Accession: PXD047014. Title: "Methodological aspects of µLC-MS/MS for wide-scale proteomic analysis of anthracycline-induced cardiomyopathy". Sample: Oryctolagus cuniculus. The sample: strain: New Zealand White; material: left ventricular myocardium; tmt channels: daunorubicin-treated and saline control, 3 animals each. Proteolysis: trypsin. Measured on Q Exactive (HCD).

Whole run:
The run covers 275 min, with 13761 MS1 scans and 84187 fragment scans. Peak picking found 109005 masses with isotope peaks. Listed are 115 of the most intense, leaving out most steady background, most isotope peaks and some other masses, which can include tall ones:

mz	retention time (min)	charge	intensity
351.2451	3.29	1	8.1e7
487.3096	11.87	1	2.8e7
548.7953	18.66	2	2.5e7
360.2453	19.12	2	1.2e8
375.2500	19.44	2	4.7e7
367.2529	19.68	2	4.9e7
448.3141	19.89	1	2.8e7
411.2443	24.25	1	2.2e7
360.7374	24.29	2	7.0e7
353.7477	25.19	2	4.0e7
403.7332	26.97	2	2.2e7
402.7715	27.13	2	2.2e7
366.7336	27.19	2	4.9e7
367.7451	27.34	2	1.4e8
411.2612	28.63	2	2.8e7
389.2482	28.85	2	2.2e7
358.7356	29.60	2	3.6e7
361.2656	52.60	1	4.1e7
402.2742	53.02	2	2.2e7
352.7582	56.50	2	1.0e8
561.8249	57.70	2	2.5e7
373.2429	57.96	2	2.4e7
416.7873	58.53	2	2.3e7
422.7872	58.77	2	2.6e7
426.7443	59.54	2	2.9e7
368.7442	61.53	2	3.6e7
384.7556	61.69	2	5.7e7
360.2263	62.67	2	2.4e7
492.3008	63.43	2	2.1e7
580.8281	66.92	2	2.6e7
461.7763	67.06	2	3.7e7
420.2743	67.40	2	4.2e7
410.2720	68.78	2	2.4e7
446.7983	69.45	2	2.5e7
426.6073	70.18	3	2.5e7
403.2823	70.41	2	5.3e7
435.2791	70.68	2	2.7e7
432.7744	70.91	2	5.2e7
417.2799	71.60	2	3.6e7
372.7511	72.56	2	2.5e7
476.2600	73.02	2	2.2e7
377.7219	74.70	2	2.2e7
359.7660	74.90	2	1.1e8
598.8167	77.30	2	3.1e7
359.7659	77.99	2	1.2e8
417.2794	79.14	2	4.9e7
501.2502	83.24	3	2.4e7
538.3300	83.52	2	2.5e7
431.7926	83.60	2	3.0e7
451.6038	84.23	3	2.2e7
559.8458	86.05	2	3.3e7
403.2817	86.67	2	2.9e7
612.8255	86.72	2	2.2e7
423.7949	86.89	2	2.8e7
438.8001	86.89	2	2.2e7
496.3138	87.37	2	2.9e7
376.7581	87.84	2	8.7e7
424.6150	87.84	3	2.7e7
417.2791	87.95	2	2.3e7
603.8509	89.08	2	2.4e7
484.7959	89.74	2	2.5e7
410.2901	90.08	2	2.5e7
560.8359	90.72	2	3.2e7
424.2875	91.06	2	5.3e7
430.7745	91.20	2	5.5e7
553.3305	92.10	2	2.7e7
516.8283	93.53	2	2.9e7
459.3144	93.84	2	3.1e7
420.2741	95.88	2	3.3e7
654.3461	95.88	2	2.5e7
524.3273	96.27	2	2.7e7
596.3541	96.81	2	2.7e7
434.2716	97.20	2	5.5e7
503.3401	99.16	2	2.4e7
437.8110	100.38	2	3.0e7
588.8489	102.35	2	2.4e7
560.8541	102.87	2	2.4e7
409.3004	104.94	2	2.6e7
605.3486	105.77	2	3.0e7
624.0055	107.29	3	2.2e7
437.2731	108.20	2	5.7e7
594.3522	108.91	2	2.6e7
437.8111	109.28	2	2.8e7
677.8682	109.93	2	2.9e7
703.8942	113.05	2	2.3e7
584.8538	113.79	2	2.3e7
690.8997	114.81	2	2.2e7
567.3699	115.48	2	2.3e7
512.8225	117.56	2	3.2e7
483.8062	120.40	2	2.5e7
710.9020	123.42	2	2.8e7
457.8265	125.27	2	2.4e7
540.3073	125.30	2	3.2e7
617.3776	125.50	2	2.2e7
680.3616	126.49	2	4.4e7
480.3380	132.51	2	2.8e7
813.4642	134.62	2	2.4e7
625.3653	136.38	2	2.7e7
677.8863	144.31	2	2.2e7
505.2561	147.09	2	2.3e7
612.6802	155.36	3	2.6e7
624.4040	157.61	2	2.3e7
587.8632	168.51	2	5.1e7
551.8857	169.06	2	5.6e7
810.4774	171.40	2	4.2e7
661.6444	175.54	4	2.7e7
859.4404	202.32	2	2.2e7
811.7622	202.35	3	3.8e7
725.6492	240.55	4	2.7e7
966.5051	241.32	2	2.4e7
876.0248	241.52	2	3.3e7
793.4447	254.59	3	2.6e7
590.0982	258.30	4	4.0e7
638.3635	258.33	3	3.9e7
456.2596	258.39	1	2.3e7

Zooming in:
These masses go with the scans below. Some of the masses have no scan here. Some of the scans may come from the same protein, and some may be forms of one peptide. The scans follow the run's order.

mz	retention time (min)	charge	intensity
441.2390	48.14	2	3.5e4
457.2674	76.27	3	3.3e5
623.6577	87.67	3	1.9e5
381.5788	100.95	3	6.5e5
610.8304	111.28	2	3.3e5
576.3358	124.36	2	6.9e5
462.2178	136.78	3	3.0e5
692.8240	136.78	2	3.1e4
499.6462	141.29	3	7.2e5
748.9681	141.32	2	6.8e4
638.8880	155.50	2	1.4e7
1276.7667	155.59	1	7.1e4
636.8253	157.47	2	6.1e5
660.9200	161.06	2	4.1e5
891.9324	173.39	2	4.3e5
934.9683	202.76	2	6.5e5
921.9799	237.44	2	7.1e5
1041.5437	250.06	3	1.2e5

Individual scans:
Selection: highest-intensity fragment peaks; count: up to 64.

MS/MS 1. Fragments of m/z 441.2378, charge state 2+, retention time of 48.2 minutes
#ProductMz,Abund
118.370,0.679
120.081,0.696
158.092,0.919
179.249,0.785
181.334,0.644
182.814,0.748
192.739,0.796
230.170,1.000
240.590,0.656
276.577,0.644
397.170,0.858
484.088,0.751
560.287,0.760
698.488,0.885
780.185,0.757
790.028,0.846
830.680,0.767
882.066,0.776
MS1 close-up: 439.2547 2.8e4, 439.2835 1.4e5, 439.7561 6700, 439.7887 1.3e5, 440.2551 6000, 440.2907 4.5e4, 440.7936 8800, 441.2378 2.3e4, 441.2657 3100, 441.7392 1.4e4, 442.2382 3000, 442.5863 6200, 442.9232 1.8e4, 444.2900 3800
Call: unassigned

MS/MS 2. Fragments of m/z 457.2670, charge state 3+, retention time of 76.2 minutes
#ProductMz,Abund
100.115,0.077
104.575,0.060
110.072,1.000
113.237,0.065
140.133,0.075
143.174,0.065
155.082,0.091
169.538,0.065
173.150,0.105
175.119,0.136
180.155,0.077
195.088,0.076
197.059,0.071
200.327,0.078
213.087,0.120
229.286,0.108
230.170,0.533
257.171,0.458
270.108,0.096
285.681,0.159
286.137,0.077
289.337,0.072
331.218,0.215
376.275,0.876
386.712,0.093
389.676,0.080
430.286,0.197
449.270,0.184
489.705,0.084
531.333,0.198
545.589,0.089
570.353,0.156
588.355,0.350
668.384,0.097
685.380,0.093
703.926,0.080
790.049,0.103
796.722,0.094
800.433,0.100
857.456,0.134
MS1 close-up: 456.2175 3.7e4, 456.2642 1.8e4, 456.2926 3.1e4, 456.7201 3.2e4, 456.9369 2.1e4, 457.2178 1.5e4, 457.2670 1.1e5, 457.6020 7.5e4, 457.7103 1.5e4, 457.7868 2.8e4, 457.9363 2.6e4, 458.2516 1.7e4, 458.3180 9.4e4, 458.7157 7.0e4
Call: (tmt)-TVTGPDGHK(tmt)
Confidence: very strong, 99%
From: Fibrinogen alpha chain (FGA, G1T0X2)
What each peak is: 376.275 y1 +K(tmt), 257.171 y2(2+) +H, 570.353 y3 +G, 285.681 y3(2+), 685.380 y4 +D, 331.218 b1 +(tmt)-T, 430.286 b2 +V, 531.333 b3 +T, 588.355 b4 +G, 800.433 b6 +PD, 857.456 b7 +G, 155.082 GP internal, 195.088 GH internal, 213.087 PD internal, 270.108 GPD internal, 110.072 imm(H), 230.170 cleaved tag

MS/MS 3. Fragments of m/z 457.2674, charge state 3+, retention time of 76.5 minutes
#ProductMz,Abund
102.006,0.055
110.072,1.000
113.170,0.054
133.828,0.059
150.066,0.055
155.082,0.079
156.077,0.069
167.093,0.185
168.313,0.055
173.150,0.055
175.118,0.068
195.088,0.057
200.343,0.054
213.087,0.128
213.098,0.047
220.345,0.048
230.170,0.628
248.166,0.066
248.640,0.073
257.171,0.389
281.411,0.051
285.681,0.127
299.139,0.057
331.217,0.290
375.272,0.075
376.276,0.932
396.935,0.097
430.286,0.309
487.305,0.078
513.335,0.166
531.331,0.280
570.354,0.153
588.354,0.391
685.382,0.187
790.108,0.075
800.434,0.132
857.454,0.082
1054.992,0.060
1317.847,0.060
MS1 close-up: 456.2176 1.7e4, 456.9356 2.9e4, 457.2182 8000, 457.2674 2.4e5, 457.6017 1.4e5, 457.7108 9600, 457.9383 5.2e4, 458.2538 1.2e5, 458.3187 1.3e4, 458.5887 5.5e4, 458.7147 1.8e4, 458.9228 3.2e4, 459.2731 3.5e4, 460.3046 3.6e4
The same precursor as scan 2 and at about the same time. Shared peaks include that scan's b4, b6, b7, y1, y2(2+), y3, y3(2+) and y4.
Call: (tmt)-TVTGPDGHK(tmt)
Confidence: very strong, 99%
From: Fibrinogen alpha chain (FGA, G1T0X2)
What each peak is: 376.276 y1 +K(tmt), 513.335 y2 +H, 257.171 y2(2+), 570.354 y3 +G, 285.681 y3(2+), 685.382 y4 +D, 331.217 b1 +(tmt)-T, 430.286 b2 +V, 531.331 b3 +T, 588.354 b4 +G, 800.434 b6 +PD, 857.454 b7 +G, 155.082 GP internal, 167.093 GH-CO internal, 195.088 GH internal, 213.087 PD internal, 110.072 imm(H), 230.170 cleaved tag

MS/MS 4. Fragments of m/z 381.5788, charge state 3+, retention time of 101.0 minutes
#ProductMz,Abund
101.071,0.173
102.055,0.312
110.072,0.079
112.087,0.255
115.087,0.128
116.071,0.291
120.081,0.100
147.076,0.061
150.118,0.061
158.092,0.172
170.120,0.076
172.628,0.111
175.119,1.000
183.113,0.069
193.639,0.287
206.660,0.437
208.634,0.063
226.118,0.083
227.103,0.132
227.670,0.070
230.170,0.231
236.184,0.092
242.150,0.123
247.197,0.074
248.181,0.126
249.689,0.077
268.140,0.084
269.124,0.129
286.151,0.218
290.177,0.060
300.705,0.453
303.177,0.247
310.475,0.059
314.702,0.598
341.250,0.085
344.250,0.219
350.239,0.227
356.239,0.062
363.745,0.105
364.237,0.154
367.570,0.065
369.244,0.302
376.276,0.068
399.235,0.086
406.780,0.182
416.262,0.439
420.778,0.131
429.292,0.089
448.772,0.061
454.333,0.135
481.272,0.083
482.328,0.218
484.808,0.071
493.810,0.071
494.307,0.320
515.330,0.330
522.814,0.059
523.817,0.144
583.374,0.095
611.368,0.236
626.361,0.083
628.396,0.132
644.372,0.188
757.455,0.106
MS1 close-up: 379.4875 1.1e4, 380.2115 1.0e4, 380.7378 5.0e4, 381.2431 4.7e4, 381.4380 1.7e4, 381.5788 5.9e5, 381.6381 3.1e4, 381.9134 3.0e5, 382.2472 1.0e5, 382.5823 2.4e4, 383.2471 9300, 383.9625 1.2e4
Call: (tmt)-RIEVLQR
Confidence: very strong, 99%
From: Fibrinogen alpha chain (FGA, G1T0X2)
What each peak is: 175.119 y1 +R, 303.177 y2 +Q, 416.262 y3 +L, 208.634 y3(2+), 515.330 y4 +V, 644.372 y5 +E, 757.455 y6 +I, 193.639 b1(2+) +(tmt)-R, 628.396 b3 +IE, 314.702 b3(2+), 364.237 b4(2+) +V, 420.778 b5(2+) +L, 484.808 b6(2+) +Q, 158.092 y1-NH3, 286.151 y2-NH3, 399.235 y3-NH3, 626.361 y5-H2O, 482.328 b2-NH3, 611.368 b3-NH3, 242.150 LQ internal, 101.071 imm(Q), 102.055 imm(E), 112.087 imm(R-NH3), 230.170 cleaved tag

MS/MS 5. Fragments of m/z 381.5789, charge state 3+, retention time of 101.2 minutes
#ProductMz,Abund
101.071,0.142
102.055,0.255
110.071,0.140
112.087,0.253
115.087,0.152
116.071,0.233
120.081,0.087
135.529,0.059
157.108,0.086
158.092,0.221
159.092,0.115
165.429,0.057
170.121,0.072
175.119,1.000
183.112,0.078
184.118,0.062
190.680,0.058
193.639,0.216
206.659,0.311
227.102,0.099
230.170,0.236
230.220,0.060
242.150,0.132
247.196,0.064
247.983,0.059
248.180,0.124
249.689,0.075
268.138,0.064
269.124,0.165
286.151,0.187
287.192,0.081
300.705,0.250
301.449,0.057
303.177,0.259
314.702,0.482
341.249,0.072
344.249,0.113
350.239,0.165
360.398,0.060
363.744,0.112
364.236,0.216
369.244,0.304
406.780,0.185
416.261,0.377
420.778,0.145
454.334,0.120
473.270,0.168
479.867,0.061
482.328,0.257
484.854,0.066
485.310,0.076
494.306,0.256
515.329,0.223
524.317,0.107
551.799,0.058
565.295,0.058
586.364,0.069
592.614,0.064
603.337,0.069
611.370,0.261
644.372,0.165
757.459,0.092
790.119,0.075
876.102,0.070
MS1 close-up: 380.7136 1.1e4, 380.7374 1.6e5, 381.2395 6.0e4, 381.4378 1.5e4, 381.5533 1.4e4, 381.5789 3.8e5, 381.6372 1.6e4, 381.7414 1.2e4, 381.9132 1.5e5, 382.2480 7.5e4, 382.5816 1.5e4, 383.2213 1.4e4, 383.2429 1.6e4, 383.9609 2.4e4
Same precursor as scan 4 and at about the same time. The peaks in common include scan 4's b4(2+), b5(2+), y1, y2, y3, y4, y5 and y6.
Call: (tmt)-RIEVLQR
Confidence: very strong, 99%
From: Fibrinogen alpha chain (FGA, G1T0X2)
What each peak is: 175.119 y1 +R, 303.177 y2 +Q, 416.261 y3 +L, 515.329 y4 +V, 644.372 y5 +E, 757.459 y6 +I, 193.639 b1(2+) +(tmt)-R, 314.702 b3(2+) +IE, 364.236 b4(2+) +V, 420.778 b5(2+) +L, 157.108 y1-H2O, 158.092 y1-NH3, 286.151 y2-NH3, 482.328 b2-NH3, 611.370 b3-NH3, 242.150 LQ internal, 101.071 imm(Q), 102.055 imm(E), 112.087 imm(R-NH3), 230.170 cleaved tag

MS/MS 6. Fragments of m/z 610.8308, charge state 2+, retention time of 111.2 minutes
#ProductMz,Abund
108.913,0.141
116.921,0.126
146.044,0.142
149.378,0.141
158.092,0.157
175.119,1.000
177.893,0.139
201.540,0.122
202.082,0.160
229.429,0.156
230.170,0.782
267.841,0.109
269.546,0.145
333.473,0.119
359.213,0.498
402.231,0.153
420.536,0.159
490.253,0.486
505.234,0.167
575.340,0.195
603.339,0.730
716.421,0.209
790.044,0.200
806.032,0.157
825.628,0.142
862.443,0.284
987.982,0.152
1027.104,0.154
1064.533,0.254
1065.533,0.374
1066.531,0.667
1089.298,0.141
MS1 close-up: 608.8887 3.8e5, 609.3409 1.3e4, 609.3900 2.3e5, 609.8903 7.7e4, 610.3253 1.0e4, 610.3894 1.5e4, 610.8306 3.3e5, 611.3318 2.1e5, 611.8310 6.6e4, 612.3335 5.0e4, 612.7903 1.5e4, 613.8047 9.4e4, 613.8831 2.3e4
Call: (tmt)-EMLISNER
Confidence: strong, 95%
From: Fibrinogen alpha chain (FGA, G1T0X2)
What each peak is: 175.119 y1 +R, 505.234 y4 +SNE, 862.443 y7 +MLI, 359.213 b1 +(tmt)-E, 490.253 b2 +M, 603.339 b3 +L, 716.421 b4 +I, 158.092 y1-NH3, 575.340 a3, 202.082 SN internal, 230.170 cleaved tag

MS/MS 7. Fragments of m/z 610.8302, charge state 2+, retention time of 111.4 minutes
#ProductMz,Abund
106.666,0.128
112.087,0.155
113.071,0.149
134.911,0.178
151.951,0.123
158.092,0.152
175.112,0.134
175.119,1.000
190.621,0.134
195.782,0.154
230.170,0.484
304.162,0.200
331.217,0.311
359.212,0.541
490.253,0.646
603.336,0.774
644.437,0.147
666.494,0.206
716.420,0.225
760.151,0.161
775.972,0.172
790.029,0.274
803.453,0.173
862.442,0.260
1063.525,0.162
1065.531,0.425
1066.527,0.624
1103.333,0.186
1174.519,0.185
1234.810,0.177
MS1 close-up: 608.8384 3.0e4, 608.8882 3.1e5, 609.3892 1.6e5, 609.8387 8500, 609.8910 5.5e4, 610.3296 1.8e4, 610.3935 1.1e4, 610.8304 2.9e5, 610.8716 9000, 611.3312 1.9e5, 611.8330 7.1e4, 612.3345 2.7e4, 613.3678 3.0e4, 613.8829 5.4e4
The same precursor as scan 6 and at about the same time. Recurring here: that scan's b1, b2, b3, b4, y1 and y7.
Call: (tmt)-EMLISNER
Confidence: very strong, 99%
From: Fibrinogen alpha chain (FGA, G1T0X2)
What each peak is: 175.119 y1 +R, 304.162 y2 +E, 862.442 y7, 359.212 b1 +(tmt)-E, 490.253 b2 +M, 603.336 b3 +L, 716.420 b4 +I, 803.453 b5 +S, 158.092 y1-NH3, 331.217 a1, 112.087 imm(R-NH3), 230.170 cleaved tag

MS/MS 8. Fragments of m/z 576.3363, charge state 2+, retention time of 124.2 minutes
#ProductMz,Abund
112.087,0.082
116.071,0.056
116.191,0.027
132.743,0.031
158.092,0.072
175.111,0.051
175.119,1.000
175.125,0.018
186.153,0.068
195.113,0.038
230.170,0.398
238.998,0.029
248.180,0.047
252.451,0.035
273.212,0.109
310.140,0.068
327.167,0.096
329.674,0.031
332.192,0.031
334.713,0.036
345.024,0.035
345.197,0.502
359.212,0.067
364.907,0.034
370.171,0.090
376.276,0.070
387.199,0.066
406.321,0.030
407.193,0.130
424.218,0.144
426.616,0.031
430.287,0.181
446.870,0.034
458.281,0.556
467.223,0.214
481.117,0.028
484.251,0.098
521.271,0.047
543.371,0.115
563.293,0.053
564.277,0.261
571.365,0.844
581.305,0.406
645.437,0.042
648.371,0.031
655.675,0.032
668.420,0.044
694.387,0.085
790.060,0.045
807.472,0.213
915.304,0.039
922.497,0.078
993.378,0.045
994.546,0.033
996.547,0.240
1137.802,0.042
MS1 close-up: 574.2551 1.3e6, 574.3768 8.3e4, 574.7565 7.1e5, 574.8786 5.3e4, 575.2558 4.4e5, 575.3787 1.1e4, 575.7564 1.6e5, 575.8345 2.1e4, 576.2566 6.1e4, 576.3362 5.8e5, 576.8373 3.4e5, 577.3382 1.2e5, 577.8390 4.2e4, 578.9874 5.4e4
Call: (tmt)-DLLPPPDR
Confidence: very strong, 99%
From: Fibrinogen alpha chain (FGA, G1T0X2)
What each peak is: 175.119 y1 +R, 387.199 y3 +PD, 484.251 y4 +P, 581.305 y5 +P, 694.387 y6 +L, 807.472 y7 +L, 345.197 b1 +(tmt)-D, 458.281 b2 +L, 571.365 b3 +L, 668.420 b4 +P, 158.092 y1-NH3, 370.171 y3-NH3, 467.223 y4-NH3, 563.293 y5-H2O, 564.277 y5-NH3, 430.287 a2, 543.371 a3, 195.113 PP internal, 310.140 PPD internal, 407.193 PPPD internal, 112.087 imm(R-NH3), 230.170 cleaved tag

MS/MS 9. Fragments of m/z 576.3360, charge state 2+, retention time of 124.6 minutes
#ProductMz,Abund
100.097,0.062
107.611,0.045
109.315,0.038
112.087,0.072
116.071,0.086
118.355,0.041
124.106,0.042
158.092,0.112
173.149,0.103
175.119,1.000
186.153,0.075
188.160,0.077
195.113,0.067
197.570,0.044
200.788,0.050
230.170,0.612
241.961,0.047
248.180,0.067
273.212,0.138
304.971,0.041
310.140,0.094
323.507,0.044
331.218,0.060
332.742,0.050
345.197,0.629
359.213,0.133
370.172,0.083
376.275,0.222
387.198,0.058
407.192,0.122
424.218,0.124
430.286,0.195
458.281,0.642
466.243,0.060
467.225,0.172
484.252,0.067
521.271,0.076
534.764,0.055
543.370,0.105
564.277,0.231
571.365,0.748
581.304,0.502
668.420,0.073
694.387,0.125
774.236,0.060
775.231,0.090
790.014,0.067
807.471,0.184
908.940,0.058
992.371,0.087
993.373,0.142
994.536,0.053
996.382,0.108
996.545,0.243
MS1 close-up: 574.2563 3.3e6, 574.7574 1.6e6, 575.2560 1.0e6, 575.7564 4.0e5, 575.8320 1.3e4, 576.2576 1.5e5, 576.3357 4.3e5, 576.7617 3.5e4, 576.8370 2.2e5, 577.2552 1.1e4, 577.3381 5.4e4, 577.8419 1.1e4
The same precursor as scan 8 and at about the same time. Shared peaks include that scan's b3, b4, y1, y3, y4, y5, y6 and y7.
Call: (tmt)-DLLPPPDR
Confidence: very strong, 99%
From: Fibrinogen alpha chain (FGA, G1T0X2)
What each peak is: 175.119 y1 +R, 387.198 y3 +PD, 484.252 y4 +P, 581.304 y5 +P, 694.387 y6 +L, 807.471 y7 +L, 345.197 b1 +(tmt)-D, 458.281 b2 +L, 571.365 b3 +L, 668.420 b4 +P, 158.092 y1-NH3, 370.172 y3-NH3, 466.243 y4-H2O, 467.225 y4-NH3, 564.277 y5-NH3, 430.286 a2, 543.370 a3, 195.113 PP internal, 310.140 PPD internal, 407.192 PPPD internal, 112.087 imm(R-NH3), 230.170 cleaved tag

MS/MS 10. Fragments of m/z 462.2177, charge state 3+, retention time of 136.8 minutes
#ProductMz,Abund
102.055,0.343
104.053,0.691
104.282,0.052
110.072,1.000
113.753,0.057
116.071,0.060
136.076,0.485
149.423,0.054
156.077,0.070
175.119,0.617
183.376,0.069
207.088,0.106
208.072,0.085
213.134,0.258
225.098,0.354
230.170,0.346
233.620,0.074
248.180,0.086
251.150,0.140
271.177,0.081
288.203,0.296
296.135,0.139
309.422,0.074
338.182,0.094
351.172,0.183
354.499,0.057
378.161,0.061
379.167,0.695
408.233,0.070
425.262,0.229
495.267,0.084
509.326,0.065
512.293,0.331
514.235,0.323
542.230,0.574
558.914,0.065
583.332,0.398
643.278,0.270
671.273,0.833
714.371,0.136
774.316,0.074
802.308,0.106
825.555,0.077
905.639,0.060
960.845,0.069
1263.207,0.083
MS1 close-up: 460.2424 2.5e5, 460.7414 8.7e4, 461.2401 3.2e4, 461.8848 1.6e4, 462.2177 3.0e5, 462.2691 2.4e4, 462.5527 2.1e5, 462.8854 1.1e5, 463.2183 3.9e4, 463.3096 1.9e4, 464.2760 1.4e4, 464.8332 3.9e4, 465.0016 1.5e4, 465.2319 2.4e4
Call: (tmt)-C(mmts)YEMASHLR
Confidence: very strong, 99%
From: Profilin (PFN1, G1SER8)
What each peak is: 175.119 y1 +R, 288.203 y2 +L, 425.262 y3 +H, 213.134 y3(2+), 512.293 y4 +S, 583.332 y5 +A, 714.371 y6 +M, 379.167 b1 +(tmt)-C(mmts), 542.230 b2 +Y, 671.273 b3 +E, 802.308 b4 +M, 271.177 y2-NH3, 408.233 y3-NH3, 495.267 y4-NH3, 351.172 a1, 514.235 a2, 643.278 a3, 774.316 a4, 207.088 SH-H2O internal, 225.098 SH internal, 251.150 HL internal, 296.135 ASH internal, 338.182 SHL internal, 102.055 imm(E), 104.053 imm(M), 110.072 imm(H), 136.076 imm(Y), 230.170 cleaved tag

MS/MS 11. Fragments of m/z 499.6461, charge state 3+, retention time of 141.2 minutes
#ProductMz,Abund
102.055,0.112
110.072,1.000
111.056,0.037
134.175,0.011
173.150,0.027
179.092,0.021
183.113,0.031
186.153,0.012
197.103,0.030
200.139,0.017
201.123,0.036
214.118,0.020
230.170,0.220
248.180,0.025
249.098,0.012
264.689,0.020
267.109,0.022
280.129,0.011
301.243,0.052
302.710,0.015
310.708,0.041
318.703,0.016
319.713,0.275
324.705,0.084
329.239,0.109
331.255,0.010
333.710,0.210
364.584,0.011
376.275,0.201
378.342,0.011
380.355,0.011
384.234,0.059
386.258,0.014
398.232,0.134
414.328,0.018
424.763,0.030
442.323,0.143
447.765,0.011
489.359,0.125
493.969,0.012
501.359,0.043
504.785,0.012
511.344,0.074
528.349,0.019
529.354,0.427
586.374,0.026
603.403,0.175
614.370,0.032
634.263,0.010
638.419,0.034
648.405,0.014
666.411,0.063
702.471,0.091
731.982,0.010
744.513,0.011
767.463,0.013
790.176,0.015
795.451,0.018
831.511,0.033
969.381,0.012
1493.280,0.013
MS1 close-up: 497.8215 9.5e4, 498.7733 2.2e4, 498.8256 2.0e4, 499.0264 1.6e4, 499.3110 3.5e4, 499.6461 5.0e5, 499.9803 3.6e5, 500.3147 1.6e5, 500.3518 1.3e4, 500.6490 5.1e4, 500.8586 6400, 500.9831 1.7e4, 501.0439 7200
Call: (tmt)-VLSHEVNLK(tmt)
Confidence: very strong, 99%
From: Fibrinogen alpha chain (FGA, G1T0X2)
What each peak is: 376.275 y1 +K(tmt), 489.359 y2 +L, 603.403 y3 +N, 702.471 y4 +V, 831.511 y5 +E, 329.239 b1 +(tmt)-V, 442.323 b2 +L, 529.354 b3 +S, 666.411 b4 +H, 333.710 b4(2+), 795.451 b5 +E, 398.232 b5(2+), 447.765 b6(2+) +V, 504.785 b7(2+) +N, 586.374 y3-NH3, 511.344 b3-H2O, 648.405 b4-H2O, 324.705 b4-H2O(2+), 301.243 a1, 414.328 a2, 501.359 a3, 638.419 a4, 767.463 a5, 493.969 p-NH3(3+), 183.113 LS-H2O internal, 201.123 LS internal, 214.118 VN internal, 249.098 HE-H2O internal, 267.109 HE internal, 102.055 imm(E), 110.072 imm(H), 230.170 cleaved tag

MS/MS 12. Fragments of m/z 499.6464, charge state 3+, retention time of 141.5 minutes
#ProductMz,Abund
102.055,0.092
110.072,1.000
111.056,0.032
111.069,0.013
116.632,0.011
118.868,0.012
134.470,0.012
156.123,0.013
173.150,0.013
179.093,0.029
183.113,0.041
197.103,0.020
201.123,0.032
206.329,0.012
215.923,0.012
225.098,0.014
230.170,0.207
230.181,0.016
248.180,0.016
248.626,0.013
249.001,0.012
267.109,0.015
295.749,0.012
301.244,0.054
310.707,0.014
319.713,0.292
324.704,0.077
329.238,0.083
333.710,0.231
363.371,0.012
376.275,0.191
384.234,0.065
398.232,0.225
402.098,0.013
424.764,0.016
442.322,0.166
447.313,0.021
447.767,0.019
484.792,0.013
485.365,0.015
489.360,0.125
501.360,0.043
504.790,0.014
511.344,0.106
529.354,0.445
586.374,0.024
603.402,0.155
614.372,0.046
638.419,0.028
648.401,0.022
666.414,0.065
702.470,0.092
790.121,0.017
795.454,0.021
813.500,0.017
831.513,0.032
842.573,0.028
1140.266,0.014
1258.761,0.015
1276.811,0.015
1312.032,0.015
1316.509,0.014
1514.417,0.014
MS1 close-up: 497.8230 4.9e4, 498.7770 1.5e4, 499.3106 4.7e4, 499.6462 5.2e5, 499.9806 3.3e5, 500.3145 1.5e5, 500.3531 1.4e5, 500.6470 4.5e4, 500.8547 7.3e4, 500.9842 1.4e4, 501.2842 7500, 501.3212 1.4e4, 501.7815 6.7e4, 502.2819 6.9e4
The same precursor as scan 11 and at about the same time. The peaks in common include scan 11's b5(2+), b6(2+), b7(2+), y1, y2, y3, y4 and y5.
Call: (tmt)-VLSHEVNLK(tmt)
Confidence: very strong, 99%
From: Fibrinogen alpha chain (FGA, G1T0X2)
What each peak is: 376.275 y1 +K(tmt), 489.360 y2 +L, 603.402 y3 +N, 702.470 y4 +V, 831.513 y5 +E, 484.792 y6(2+) +H, 329.238 b1 +(tmt)-V, 442.322 b2 +L, 529.354 b3 +S, 666.414 b4 +H, 333.710 b4(2+), 795.454 b5 +E, 398.232 b5(2+), 447.767 b6(2+) +V, 504.790 b7(2+) +N, 586.374 y3-NH3, 813.500 y5-H2O, 511.344 b3-H2O, 648.401 b4-H2O, 324.704 b4-H2O(2+), 301.244 a1, 501.360 a3, 638.419 a4, 183.113 LS-H2O internal, 197.103 SH-CO internal, 201.123 LS internal, 225.098 SH internal, 267.109 HE internal, 102.055 imm(E), 110.072 imm(H), 230.170 cleaved tag

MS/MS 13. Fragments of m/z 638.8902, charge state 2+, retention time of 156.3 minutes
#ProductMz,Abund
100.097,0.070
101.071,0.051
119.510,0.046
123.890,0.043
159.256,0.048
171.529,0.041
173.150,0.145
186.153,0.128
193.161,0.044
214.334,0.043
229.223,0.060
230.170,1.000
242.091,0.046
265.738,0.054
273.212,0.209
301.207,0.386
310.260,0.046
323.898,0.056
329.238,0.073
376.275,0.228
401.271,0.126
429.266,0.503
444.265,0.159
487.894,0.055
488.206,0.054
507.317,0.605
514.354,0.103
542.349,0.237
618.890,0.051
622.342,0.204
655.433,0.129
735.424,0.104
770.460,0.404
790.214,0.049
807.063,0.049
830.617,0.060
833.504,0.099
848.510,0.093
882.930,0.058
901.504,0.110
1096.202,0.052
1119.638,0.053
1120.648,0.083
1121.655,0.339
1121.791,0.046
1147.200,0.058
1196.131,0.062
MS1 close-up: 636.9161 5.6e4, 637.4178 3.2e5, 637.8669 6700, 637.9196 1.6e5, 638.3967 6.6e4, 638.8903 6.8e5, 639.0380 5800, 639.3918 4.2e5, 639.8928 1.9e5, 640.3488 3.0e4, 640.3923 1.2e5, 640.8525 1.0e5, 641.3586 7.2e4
Call: (tmt)-AQLIDMK(tmt)
Confidence: very strong, 99%
From: Fibrinogen alpha chain (FGA, G1T0X2)
What each peak is: 376.275 y1 +K(tmt), 507.317 y2 +M, 622.342 y3 +D, 735.424 y4 +I, 848.510 y5 +L, 301.207 b1 +(tmt)-A, 429.266 b2 +Q, 542.349 b3 +L, 655.433 b4 +I, 770.460 b5 +D, 901.504 b6 +M, 273.212 a1, 401.271 a2, 514.354 a3, 101.071 imm(Q), 230.170 cleaved tag

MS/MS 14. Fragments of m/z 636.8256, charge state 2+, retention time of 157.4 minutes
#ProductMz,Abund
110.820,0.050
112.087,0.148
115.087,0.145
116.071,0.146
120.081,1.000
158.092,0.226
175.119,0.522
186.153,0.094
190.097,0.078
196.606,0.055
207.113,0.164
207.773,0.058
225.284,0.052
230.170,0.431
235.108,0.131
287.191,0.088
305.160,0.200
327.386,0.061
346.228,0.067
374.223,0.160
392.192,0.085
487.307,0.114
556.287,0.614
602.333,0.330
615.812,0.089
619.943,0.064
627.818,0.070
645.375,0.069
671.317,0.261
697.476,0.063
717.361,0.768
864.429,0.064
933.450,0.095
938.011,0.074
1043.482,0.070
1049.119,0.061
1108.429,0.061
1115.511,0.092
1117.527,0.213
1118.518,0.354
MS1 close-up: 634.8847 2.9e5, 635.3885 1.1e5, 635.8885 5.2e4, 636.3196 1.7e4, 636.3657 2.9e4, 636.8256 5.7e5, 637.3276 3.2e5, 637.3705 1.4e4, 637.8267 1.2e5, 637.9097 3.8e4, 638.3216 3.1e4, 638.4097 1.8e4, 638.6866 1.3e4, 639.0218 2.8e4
Call: (tmt)-GSLDDFSFR
Confidence: very strong, 99%
From: Fibrinogen alpha chain (FGA, G1T0X2)
What each peak is: 175.119 y1 +R, 556.287 y4 +FSF, 671.317 y5 +D, 287.191 b1 +(tmt)-G, 374.223 b2 +S, 487.307 b3 +L, 602.333 b4 +D, 717.361 b5 +D, 864.429 b6 +F, 158.092 y1-NH3, 305.160 y2-NH3, 392.192 y3-NH3, 933.450 b7-H2O, 346.228 a2, 627.818 p-H2O(2+), 207.113 FS-CO internal, 235.108 FS internal, 112.087 imm(R-NH3), 120.081 imm(F), 230.170 cleaved tag

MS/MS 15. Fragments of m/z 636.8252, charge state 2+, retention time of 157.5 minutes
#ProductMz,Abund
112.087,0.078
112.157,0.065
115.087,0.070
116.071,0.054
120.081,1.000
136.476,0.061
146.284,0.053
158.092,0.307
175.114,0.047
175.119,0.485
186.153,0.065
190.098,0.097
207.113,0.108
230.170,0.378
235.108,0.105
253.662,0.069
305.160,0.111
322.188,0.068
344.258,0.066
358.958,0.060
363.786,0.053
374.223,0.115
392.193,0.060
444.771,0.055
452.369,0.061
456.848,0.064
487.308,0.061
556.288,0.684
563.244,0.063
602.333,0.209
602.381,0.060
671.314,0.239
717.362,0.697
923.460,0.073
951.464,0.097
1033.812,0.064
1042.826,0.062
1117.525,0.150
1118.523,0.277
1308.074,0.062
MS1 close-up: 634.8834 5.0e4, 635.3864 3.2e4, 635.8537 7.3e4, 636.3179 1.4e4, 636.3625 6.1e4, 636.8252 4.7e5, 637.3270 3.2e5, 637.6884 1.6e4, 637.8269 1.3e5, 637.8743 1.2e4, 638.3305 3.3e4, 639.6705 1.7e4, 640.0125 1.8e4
The same precursor as scan 14 and at about the same time. Shared peaks include scan 14's b2, b3, b4, b5, y1, y4 and y5.
Call: (tmt)-GSLDDFSFR
Confidence: very strong, 99%
From: Fibrinogen alpha chain (FGA, G1T0X2)
What each peak is: 175.119 y1 +R, 322.188 y2 +F, 556.288 y4 +FS, 671.314 y5 +D, 374.223 b2 +(tmt)-GS, 487.308 b3 +L, 602.333 b4 +D, 717.362 b5 +D, 951.464 b7 +FS, 158.092 y1-NH3, 305.160 y2-NH3, 392.193 y3-NH3, 207.113 FS-CO internal, 235.108 FS internal, 112.087 imm(R-NH3), 120.081 imm(F), 230.170 cleaved tag

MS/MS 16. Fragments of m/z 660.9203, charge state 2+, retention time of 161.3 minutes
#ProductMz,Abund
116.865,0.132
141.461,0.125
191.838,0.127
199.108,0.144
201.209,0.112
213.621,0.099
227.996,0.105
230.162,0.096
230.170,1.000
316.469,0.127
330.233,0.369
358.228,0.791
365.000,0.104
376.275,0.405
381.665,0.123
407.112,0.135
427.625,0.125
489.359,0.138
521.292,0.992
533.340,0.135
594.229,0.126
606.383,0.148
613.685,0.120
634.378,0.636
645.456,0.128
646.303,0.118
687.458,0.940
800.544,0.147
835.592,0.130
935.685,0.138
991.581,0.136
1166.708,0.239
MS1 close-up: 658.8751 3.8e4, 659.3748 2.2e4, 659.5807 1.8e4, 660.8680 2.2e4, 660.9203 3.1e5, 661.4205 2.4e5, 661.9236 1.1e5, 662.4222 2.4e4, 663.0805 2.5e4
Call: (tmt)-QYLPTIK(tmt)
Confidence: strong, 95%
From: Fibrinogen alpha chain (FGA, G1T0X2)
What each peak is: 376.275 y1 +K(tmt), 489.359 y2 +I, 687.458 y4 +PT, 800.544 y5 +L, 358.228 b1 +(tmt)-Q, 521.292 b2 +Y, 634.378 b3 +L, 330.233 a1, 606.383 a3, 199.108 PT internal, 230.170 cleaved tag

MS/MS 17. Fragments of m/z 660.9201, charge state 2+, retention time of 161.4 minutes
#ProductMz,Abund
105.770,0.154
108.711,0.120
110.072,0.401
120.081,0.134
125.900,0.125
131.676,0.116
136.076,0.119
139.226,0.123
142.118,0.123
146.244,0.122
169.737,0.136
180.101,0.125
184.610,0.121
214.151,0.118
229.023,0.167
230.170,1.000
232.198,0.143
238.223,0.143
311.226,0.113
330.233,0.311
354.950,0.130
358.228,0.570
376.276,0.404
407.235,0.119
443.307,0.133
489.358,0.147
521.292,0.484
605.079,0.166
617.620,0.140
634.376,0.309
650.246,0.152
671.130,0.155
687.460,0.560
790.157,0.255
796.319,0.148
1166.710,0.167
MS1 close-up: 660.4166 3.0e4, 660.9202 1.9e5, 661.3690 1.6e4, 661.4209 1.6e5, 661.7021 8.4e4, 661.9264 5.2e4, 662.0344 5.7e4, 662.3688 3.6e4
The same precursor as scan 16 and at about the same time. Recurring here: scan 16's b1, b2, b3, y1, y2 and y4.
Call: (tmt)-QYLPTIK(tmt)
Confidence: strong, 95%
From: Fibrinogen alpha chain (FGA, G1T0X2)
What each peak is: 376.276 y1 +K(tmt), 489.358 y2 +I, 687.460 y4 +PT, 358.228 b1 +(tmt)-Q, 521.292 b2 +Y, 634.376 b3 +L, 330.233 a1, 136.076 imm(Y), 230.170 cleaved tag

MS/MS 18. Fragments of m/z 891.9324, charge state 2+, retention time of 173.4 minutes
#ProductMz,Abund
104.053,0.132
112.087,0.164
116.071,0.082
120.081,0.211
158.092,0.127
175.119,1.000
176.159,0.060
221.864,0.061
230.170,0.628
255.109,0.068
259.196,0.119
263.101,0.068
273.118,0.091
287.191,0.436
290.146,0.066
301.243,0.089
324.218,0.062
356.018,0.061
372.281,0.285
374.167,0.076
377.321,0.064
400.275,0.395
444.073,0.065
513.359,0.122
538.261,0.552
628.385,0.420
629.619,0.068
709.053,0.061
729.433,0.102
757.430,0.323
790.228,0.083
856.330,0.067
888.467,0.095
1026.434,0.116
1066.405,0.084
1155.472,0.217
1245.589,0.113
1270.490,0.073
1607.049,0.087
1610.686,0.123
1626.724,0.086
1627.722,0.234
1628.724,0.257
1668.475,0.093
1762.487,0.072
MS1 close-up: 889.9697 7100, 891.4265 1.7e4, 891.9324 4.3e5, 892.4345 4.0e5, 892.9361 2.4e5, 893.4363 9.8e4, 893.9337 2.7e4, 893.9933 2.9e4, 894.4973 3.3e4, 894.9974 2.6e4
Call: (tmt)-GLIDEMNQDFTDR
Confidence: very strong, 99%
From: Fibrinogen alpha chain (FGA, G1T0X2)
What each peak is: 175.119 y1 +R, 290.146 y2 +D, 538.261 y4 +FT, 1026.434 y8, 1155.472 y9 +E, 1270.490 y10 +D, 287.191 b1 +(tmt)-G, 400.275 b2 +L, 513.359 b3 +I, 628.385 b4 +D, 757.430 b5 +E, 888.467 b6 +M, 1245.589 b9 +NQD, 158.092 y1-NH3, 273.118 y2-NH3, 374.167 y3-NH3, 259.196 a1, 372.281 a2, 729.433 a5, 263.101 DF internal, 104.053 imm(M), 112.087 imm(R-NH3), 120.081 imm(F), 230.170 cleaved tag

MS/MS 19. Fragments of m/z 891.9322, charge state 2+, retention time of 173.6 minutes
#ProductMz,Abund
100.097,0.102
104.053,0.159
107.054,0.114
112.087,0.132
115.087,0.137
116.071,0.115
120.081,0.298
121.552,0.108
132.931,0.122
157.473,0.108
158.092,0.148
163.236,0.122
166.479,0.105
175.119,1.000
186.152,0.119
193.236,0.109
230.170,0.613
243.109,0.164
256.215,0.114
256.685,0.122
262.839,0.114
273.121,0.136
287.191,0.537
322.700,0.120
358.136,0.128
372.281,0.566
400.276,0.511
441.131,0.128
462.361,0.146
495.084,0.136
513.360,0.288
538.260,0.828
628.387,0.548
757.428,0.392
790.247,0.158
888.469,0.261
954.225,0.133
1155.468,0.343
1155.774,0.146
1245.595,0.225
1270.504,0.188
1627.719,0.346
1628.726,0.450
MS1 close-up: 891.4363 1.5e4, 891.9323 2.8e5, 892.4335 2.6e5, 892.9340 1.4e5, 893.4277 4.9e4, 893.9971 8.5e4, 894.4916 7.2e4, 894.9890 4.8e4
Same precursor as scan 18 and at about the same time. Shared peaks include that scan's b4, b5, b6, b9, y1, y4, y9 and y10.
Call: (tmt)-GLIDEMNQDFTDR
Confidence: very strong, 99%
From: Fibrinogen alpha chain (FGA, G1T0X2)
What each peak is: 175.119 y1 +R, 538.260 y4 +FTD, 1155.468 y9, 1270.504 y10 +D, 287.191 b1 +(tmt)-G, 400.276 b2 +L, 513.360 b3 +I, 628.387 b4 +D, 757.428 b5 +E, 888.469 b6 +M, 1245.595 b9 +NQD, 158.092 y1-NH3, 273.121 y2-NH3, 372.281 a2, 243.109 NQ internal, 358.136 NQD internal, 104.053 imm(M), 112.087 imm(R-NH3), 120.081 imm(F), 230.170 cleaved tag

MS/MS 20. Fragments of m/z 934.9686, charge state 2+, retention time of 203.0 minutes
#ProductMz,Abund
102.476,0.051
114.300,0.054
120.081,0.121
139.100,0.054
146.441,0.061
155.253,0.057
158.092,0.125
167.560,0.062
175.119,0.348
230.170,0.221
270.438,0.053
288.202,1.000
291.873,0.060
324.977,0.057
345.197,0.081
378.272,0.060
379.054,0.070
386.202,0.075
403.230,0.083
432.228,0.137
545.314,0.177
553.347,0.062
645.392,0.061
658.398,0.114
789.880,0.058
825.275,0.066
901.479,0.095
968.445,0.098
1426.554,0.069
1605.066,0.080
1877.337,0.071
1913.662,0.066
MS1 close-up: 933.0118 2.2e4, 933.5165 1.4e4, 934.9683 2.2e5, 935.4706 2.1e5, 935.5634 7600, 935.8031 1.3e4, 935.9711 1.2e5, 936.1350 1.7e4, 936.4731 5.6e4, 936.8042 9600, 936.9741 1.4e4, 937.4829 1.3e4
Call: (tmt)-DSLLQDGEFTMDLR
Confidence: very strong, 99%
From: Profilin (PFN1, G1SER8)
What each peak is: 175.119 y1 +R, 288.202 y2 +L, 403.230 y3 +D, 968.445 y8, 345.197 b1 +(tmt)-D, 432.228 b2 +S, 545.314 b3 +L, 658.398 b4 +L, 901.479 b6 +QD, 158.092 y1-NH3, 386.202 y3-NH3, 120.081 imm(F), 230.170 cleaved tag

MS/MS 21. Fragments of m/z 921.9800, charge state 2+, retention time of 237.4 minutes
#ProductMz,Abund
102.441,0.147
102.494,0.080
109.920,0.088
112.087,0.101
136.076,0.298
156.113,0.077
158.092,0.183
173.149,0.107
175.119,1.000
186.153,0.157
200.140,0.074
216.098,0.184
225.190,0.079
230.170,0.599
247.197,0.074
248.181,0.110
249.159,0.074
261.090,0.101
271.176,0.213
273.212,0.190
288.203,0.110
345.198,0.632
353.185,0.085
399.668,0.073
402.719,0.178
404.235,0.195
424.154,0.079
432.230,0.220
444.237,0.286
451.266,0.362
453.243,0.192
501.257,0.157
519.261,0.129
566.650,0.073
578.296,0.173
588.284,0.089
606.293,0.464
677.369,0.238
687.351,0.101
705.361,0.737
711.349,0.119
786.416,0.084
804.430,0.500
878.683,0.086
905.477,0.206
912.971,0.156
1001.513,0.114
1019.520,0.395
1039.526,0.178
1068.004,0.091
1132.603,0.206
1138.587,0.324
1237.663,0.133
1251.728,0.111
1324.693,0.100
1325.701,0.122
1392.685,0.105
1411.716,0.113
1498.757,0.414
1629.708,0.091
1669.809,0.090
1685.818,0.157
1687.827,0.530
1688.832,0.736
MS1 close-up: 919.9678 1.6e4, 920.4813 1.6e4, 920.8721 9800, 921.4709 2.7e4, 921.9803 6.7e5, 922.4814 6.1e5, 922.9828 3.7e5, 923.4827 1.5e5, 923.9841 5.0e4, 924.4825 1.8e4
Call: (tmt)-DSSSVVTNIMEYLR
Confidence: very strong, 99%
From: Fibrinogen alpha chain (FGA, G1T0X2)
What each peak is: 175.119 y1 +R, 288.203 y2 +L, 451.266 y3 +Y, 711.349 y5 +ME, 1039.526 y8 +TNI, 1138.587 y9 +V, 1237.663 y10 +V, 1324.693 y11 +S, 1411.716 y12 +S, 1498.757 y13 +S, 345.198 b1 +(tmt)-D, 432.230 b2 +S, 519.261 b3 +S, 606.293 b4 +S, 705.361 b5 +V, 804.430 b6 +V, 905.477 b7 +T, 1019.520 b8 +N, 1132.603 b9 +I, 1392.685 b11 +ME, 158.092 y1-NH3, 271.176 y2-NH3, 588.284 b4-H2O, 687.351 b5-H2O, 786.416 b6-H2O, 1001.513 b8-H2O, 404.235 a2, 578.296 a4, 677.369 a5, 912.971 p-H2O(2+), 216.098 TN internal, 261.090 ME internal, 424.154 MEY internal, 112.087 imm(R-NH3), 136.076 imm(Y), 230.170 cleaved tag, 1325.701 y11 M+1

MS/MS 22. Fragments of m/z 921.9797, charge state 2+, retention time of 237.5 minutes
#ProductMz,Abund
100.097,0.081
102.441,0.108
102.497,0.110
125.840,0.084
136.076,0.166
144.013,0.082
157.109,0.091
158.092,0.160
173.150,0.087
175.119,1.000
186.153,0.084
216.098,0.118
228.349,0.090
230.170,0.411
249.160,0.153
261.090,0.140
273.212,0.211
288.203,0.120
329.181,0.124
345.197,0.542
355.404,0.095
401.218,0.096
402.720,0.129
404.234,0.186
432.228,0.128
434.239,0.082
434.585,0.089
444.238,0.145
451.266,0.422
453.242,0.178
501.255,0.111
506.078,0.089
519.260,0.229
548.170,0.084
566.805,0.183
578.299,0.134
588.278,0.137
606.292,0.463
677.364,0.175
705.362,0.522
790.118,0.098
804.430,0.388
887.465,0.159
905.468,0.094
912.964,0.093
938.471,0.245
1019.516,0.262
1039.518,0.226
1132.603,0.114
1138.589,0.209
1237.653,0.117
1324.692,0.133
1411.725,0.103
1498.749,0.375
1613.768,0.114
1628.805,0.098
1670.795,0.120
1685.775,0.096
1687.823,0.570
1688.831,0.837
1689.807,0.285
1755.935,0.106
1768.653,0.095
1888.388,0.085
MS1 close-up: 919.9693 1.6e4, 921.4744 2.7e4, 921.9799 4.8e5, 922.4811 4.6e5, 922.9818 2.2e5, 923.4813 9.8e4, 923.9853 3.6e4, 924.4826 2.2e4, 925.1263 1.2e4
The same precursor as scan 21 and at about the same time. Recurring here: that scan's y2, y3, y8, y9, y10, y11, y12 and y13.
Call: (tmt)-DSSSVVTNIMEYLR
Confidence: very strong, 99%
From: Fibrinogen alpha chain (FGA, G1T0X2)
What each peak is: 175.119 y1 +R, 288.203 y2 +L, 451.266 y3 +Y, 938.471 y7, 1039.518 y8 +T, 1138.589 y9 +V, 1237.653 y10 +V, 1324.692 y11 +S, 1411.725 y12 +S, 1498.749 y13 +S, 345.197 b1 +(tmt)-D, 432.228 b2 +S, 519.260 b3 +S, 606.292 b4 +S, 705.362 b5 +V, 804.430 b6 +V, 905.468 b7 +T, 1019.516 b8 +N, 1132.603 b9 +I, 157.109 y1-H2O, 158.092 y1-NH3, 434.239 y3-NH3, 501.255 b3-H2O, 588.278 b4-H2O, 887.465 b7-H2O, 404.234 a2, 578.299 a4, 677.364 a5, 912.964 p-H2O(2+), 216.098 TN internal, 261.090 ME internal, 329.181 TNI internal, 136.076 imm(Y), 230.170 cleaved tag

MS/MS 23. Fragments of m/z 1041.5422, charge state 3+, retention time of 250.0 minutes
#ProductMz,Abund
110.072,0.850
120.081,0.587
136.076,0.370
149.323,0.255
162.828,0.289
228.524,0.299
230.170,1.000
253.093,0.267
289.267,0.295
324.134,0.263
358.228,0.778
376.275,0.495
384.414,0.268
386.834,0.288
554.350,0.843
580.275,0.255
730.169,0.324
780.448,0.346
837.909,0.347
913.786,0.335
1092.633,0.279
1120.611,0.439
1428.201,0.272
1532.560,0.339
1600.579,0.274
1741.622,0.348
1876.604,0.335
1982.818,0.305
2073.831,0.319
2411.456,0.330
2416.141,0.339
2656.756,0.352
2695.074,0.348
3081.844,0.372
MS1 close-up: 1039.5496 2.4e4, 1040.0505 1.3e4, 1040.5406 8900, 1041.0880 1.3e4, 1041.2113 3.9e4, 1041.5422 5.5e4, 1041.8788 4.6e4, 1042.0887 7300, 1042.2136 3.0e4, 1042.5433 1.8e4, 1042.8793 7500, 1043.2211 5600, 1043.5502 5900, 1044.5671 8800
Call: (tmt)-QPVPEYFNFAHDVLDTWSQIEK(tmt) at M+1
Confidence: strong, 90%
From: medium-chain acyl-CoA ligase (ACSM5, G1SPY9)
What each peak is: 376.275 y1 +K(tmt), 1120.611 y7, 358.228 b1 +(tmt)-Q, 554.350 b3 +PV, 780.448 b5 +PE, 837.909 b12(2+), 110.072 imm(H), 120.081 imm(F), 136.076 imm(Y), 230.170 cleaved tag

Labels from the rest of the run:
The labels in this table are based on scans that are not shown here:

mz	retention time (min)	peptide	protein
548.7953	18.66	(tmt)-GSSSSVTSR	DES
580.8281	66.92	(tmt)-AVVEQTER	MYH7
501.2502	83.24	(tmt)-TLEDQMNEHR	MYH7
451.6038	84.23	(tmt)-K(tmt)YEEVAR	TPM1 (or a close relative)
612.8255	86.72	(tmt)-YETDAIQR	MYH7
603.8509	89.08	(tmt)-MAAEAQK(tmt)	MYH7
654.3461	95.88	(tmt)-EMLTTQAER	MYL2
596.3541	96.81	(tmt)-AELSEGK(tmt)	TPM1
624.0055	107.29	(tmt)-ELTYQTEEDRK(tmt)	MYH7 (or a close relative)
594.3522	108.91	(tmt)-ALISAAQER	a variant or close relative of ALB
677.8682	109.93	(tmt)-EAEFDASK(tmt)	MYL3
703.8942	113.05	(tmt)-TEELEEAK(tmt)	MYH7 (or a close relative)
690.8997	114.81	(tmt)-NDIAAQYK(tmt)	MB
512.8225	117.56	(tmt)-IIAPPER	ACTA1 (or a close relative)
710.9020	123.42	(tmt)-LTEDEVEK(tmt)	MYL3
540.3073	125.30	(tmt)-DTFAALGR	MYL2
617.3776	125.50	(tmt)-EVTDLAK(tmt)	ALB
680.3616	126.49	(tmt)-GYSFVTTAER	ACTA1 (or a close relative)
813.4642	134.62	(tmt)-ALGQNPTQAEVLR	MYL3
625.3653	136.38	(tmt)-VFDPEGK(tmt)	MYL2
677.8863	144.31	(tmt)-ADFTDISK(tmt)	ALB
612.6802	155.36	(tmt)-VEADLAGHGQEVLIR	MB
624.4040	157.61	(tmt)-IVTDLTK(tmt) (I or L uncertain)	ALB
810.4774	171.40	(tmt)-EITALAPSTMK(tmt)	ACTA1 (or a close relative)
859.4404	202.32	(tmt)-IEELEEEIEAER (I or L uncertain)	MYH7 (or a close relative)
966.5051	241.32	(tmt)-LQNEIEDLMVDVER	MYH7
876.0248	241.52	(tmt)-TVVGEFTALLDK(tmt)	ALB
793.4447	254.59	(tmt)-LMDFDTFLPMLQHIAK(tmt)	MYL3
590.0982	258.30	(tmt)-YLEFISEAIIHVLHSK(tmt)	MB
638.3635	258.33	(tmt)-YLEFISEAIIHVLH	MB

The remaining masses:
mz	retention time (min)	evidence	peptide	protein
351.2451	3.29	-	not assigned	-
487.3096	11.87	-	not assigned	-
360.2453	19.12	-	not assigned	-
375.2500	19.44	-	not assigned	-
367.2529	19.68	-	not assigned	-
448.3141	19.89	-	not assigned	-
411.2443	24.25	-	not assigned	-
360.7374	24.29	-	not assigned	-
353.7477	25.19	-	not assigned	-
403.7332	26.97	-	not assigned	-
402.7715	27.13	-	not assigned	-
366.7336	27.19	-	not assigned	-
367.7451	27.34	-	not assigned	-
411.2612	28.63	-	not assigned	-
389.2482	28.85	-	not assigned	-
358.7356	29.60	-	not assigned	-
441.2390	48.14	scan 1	not assigned	-
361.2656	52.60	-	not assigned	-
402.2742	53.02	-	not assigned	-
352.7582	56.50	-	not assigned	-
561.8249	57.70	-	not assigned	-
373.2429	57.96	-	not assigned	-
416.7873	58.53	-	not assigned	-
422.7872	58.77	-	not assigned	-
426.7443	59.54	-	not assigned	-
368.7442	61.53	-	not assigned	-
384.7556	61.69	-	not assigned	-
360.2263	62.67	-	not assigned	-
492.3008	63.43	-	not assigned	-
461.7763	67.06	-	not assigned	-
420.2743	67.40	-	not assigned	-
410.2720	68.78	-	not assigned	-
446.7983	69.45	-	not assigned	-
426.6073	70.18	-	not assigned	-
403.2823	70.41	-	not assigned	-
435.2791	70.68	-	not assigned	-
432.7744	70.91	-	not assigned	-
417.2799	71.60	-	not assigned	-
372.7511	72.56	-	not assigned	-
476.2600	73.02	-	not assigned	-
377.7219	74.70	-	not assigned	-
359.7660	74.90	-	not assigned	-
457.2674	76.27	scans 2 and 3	(tmt)-TVTGPDGHK(tmt)	FGA
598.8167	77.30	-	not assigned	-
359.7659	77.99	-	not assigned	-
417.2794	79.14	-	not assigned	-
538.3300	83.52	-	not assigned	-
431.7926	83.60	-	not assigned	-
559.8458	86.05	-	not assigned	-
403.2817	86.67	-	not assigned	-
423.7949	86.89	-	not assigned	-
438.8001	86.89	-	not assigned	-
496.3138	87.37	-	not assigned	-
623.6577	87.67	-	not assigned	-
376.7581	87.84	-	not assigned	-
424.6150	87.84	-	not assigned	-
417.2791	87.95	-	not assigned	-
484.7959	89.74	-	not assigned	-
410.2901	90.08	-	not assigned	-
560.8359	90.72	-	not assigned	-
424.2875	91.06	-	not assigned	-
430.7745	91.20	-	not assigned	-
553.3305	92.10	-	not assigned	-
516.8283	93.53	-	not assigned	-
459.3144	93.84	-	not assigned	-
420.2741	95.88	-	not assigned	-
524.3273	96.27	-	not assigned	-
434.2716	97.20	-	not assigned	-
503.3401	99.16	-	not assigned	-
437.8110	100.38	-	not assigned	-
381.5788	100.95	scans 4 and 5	(tmt)-RIEVLQR	FGA
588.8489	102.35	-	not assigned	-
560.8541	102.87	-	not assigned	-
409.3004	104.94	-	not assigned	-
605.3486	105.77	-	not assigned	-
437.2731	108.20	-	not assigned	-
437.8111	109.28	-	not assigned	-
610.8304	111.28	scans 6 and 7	(tmt)-EMLISNER	FGA
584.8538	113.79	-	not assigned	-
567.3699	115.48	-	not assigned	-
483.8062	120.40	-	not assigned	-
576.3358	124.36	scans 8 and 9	(tmt)-DLLPPPDR	FGA
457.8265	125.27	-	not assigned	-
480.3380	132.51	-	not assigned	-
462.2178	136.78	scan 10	(tmt)-C(mmts)YEMASHLR	PFN1
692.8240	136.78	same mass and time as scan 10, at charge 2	(tmt)-C(mmts)YEMASHLR	PFN1
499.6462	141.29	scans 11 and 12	(tmt)-VLSHEVNLK(tmt)	FGA
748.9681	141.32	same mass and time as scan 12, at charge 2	(tmt)-VLSHEVNLK(tmt)	FGA
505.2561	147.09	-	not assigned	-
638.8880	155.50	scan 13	(tmt)-AQLIDMK(tmt)	FGA
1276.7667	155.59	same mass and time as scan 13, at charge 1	(tmt)-AQLIDMK(tmt)	FGA
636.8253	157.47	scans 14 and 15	(tmt)-GSLDDFSFR	FGA
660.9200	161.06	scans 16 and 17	(tmt)-QYLPTIK(tmt)	FGA
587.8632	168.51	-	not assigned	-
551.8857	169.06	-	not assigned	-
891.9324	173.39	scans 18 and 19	(tmt)-GLIDEMNQDFTDR	FGA
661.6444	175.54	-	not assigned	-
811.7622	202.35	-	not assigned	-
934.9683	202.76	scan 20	(tmt)-DSLLQDGEFTMDLR	PFN1
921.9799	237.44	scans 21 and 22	(tmt)-DSSSVVTNIMEYLR	FGA
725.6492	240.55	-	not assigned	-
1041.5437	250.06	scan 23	(tmt)-QPVPEYFNFAHDVLDTWSQIEK(tmt) at M+1	ACSM5
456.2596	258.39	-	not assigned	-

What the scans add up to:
- Scans 2, 3, 4, 5, 6, 7, 8, 9, 11, 12, 13, 14, 15, 16, 17, 18, 19, 21 and 22: 10 peptides of Fibrinogen alpha chain (FGA, G1T0X2). These scans cover residues 72-84, 101-114, 137-143, 161-167, 187-195, 211-225, 380-387, 410-418 and 449-457 of its 813 residues.
- Scans 10 and 20: 2 peptides of Profilin (PFN1, G1SER8). These scans cover residues 40-53 and 92-100 of its 104 residues.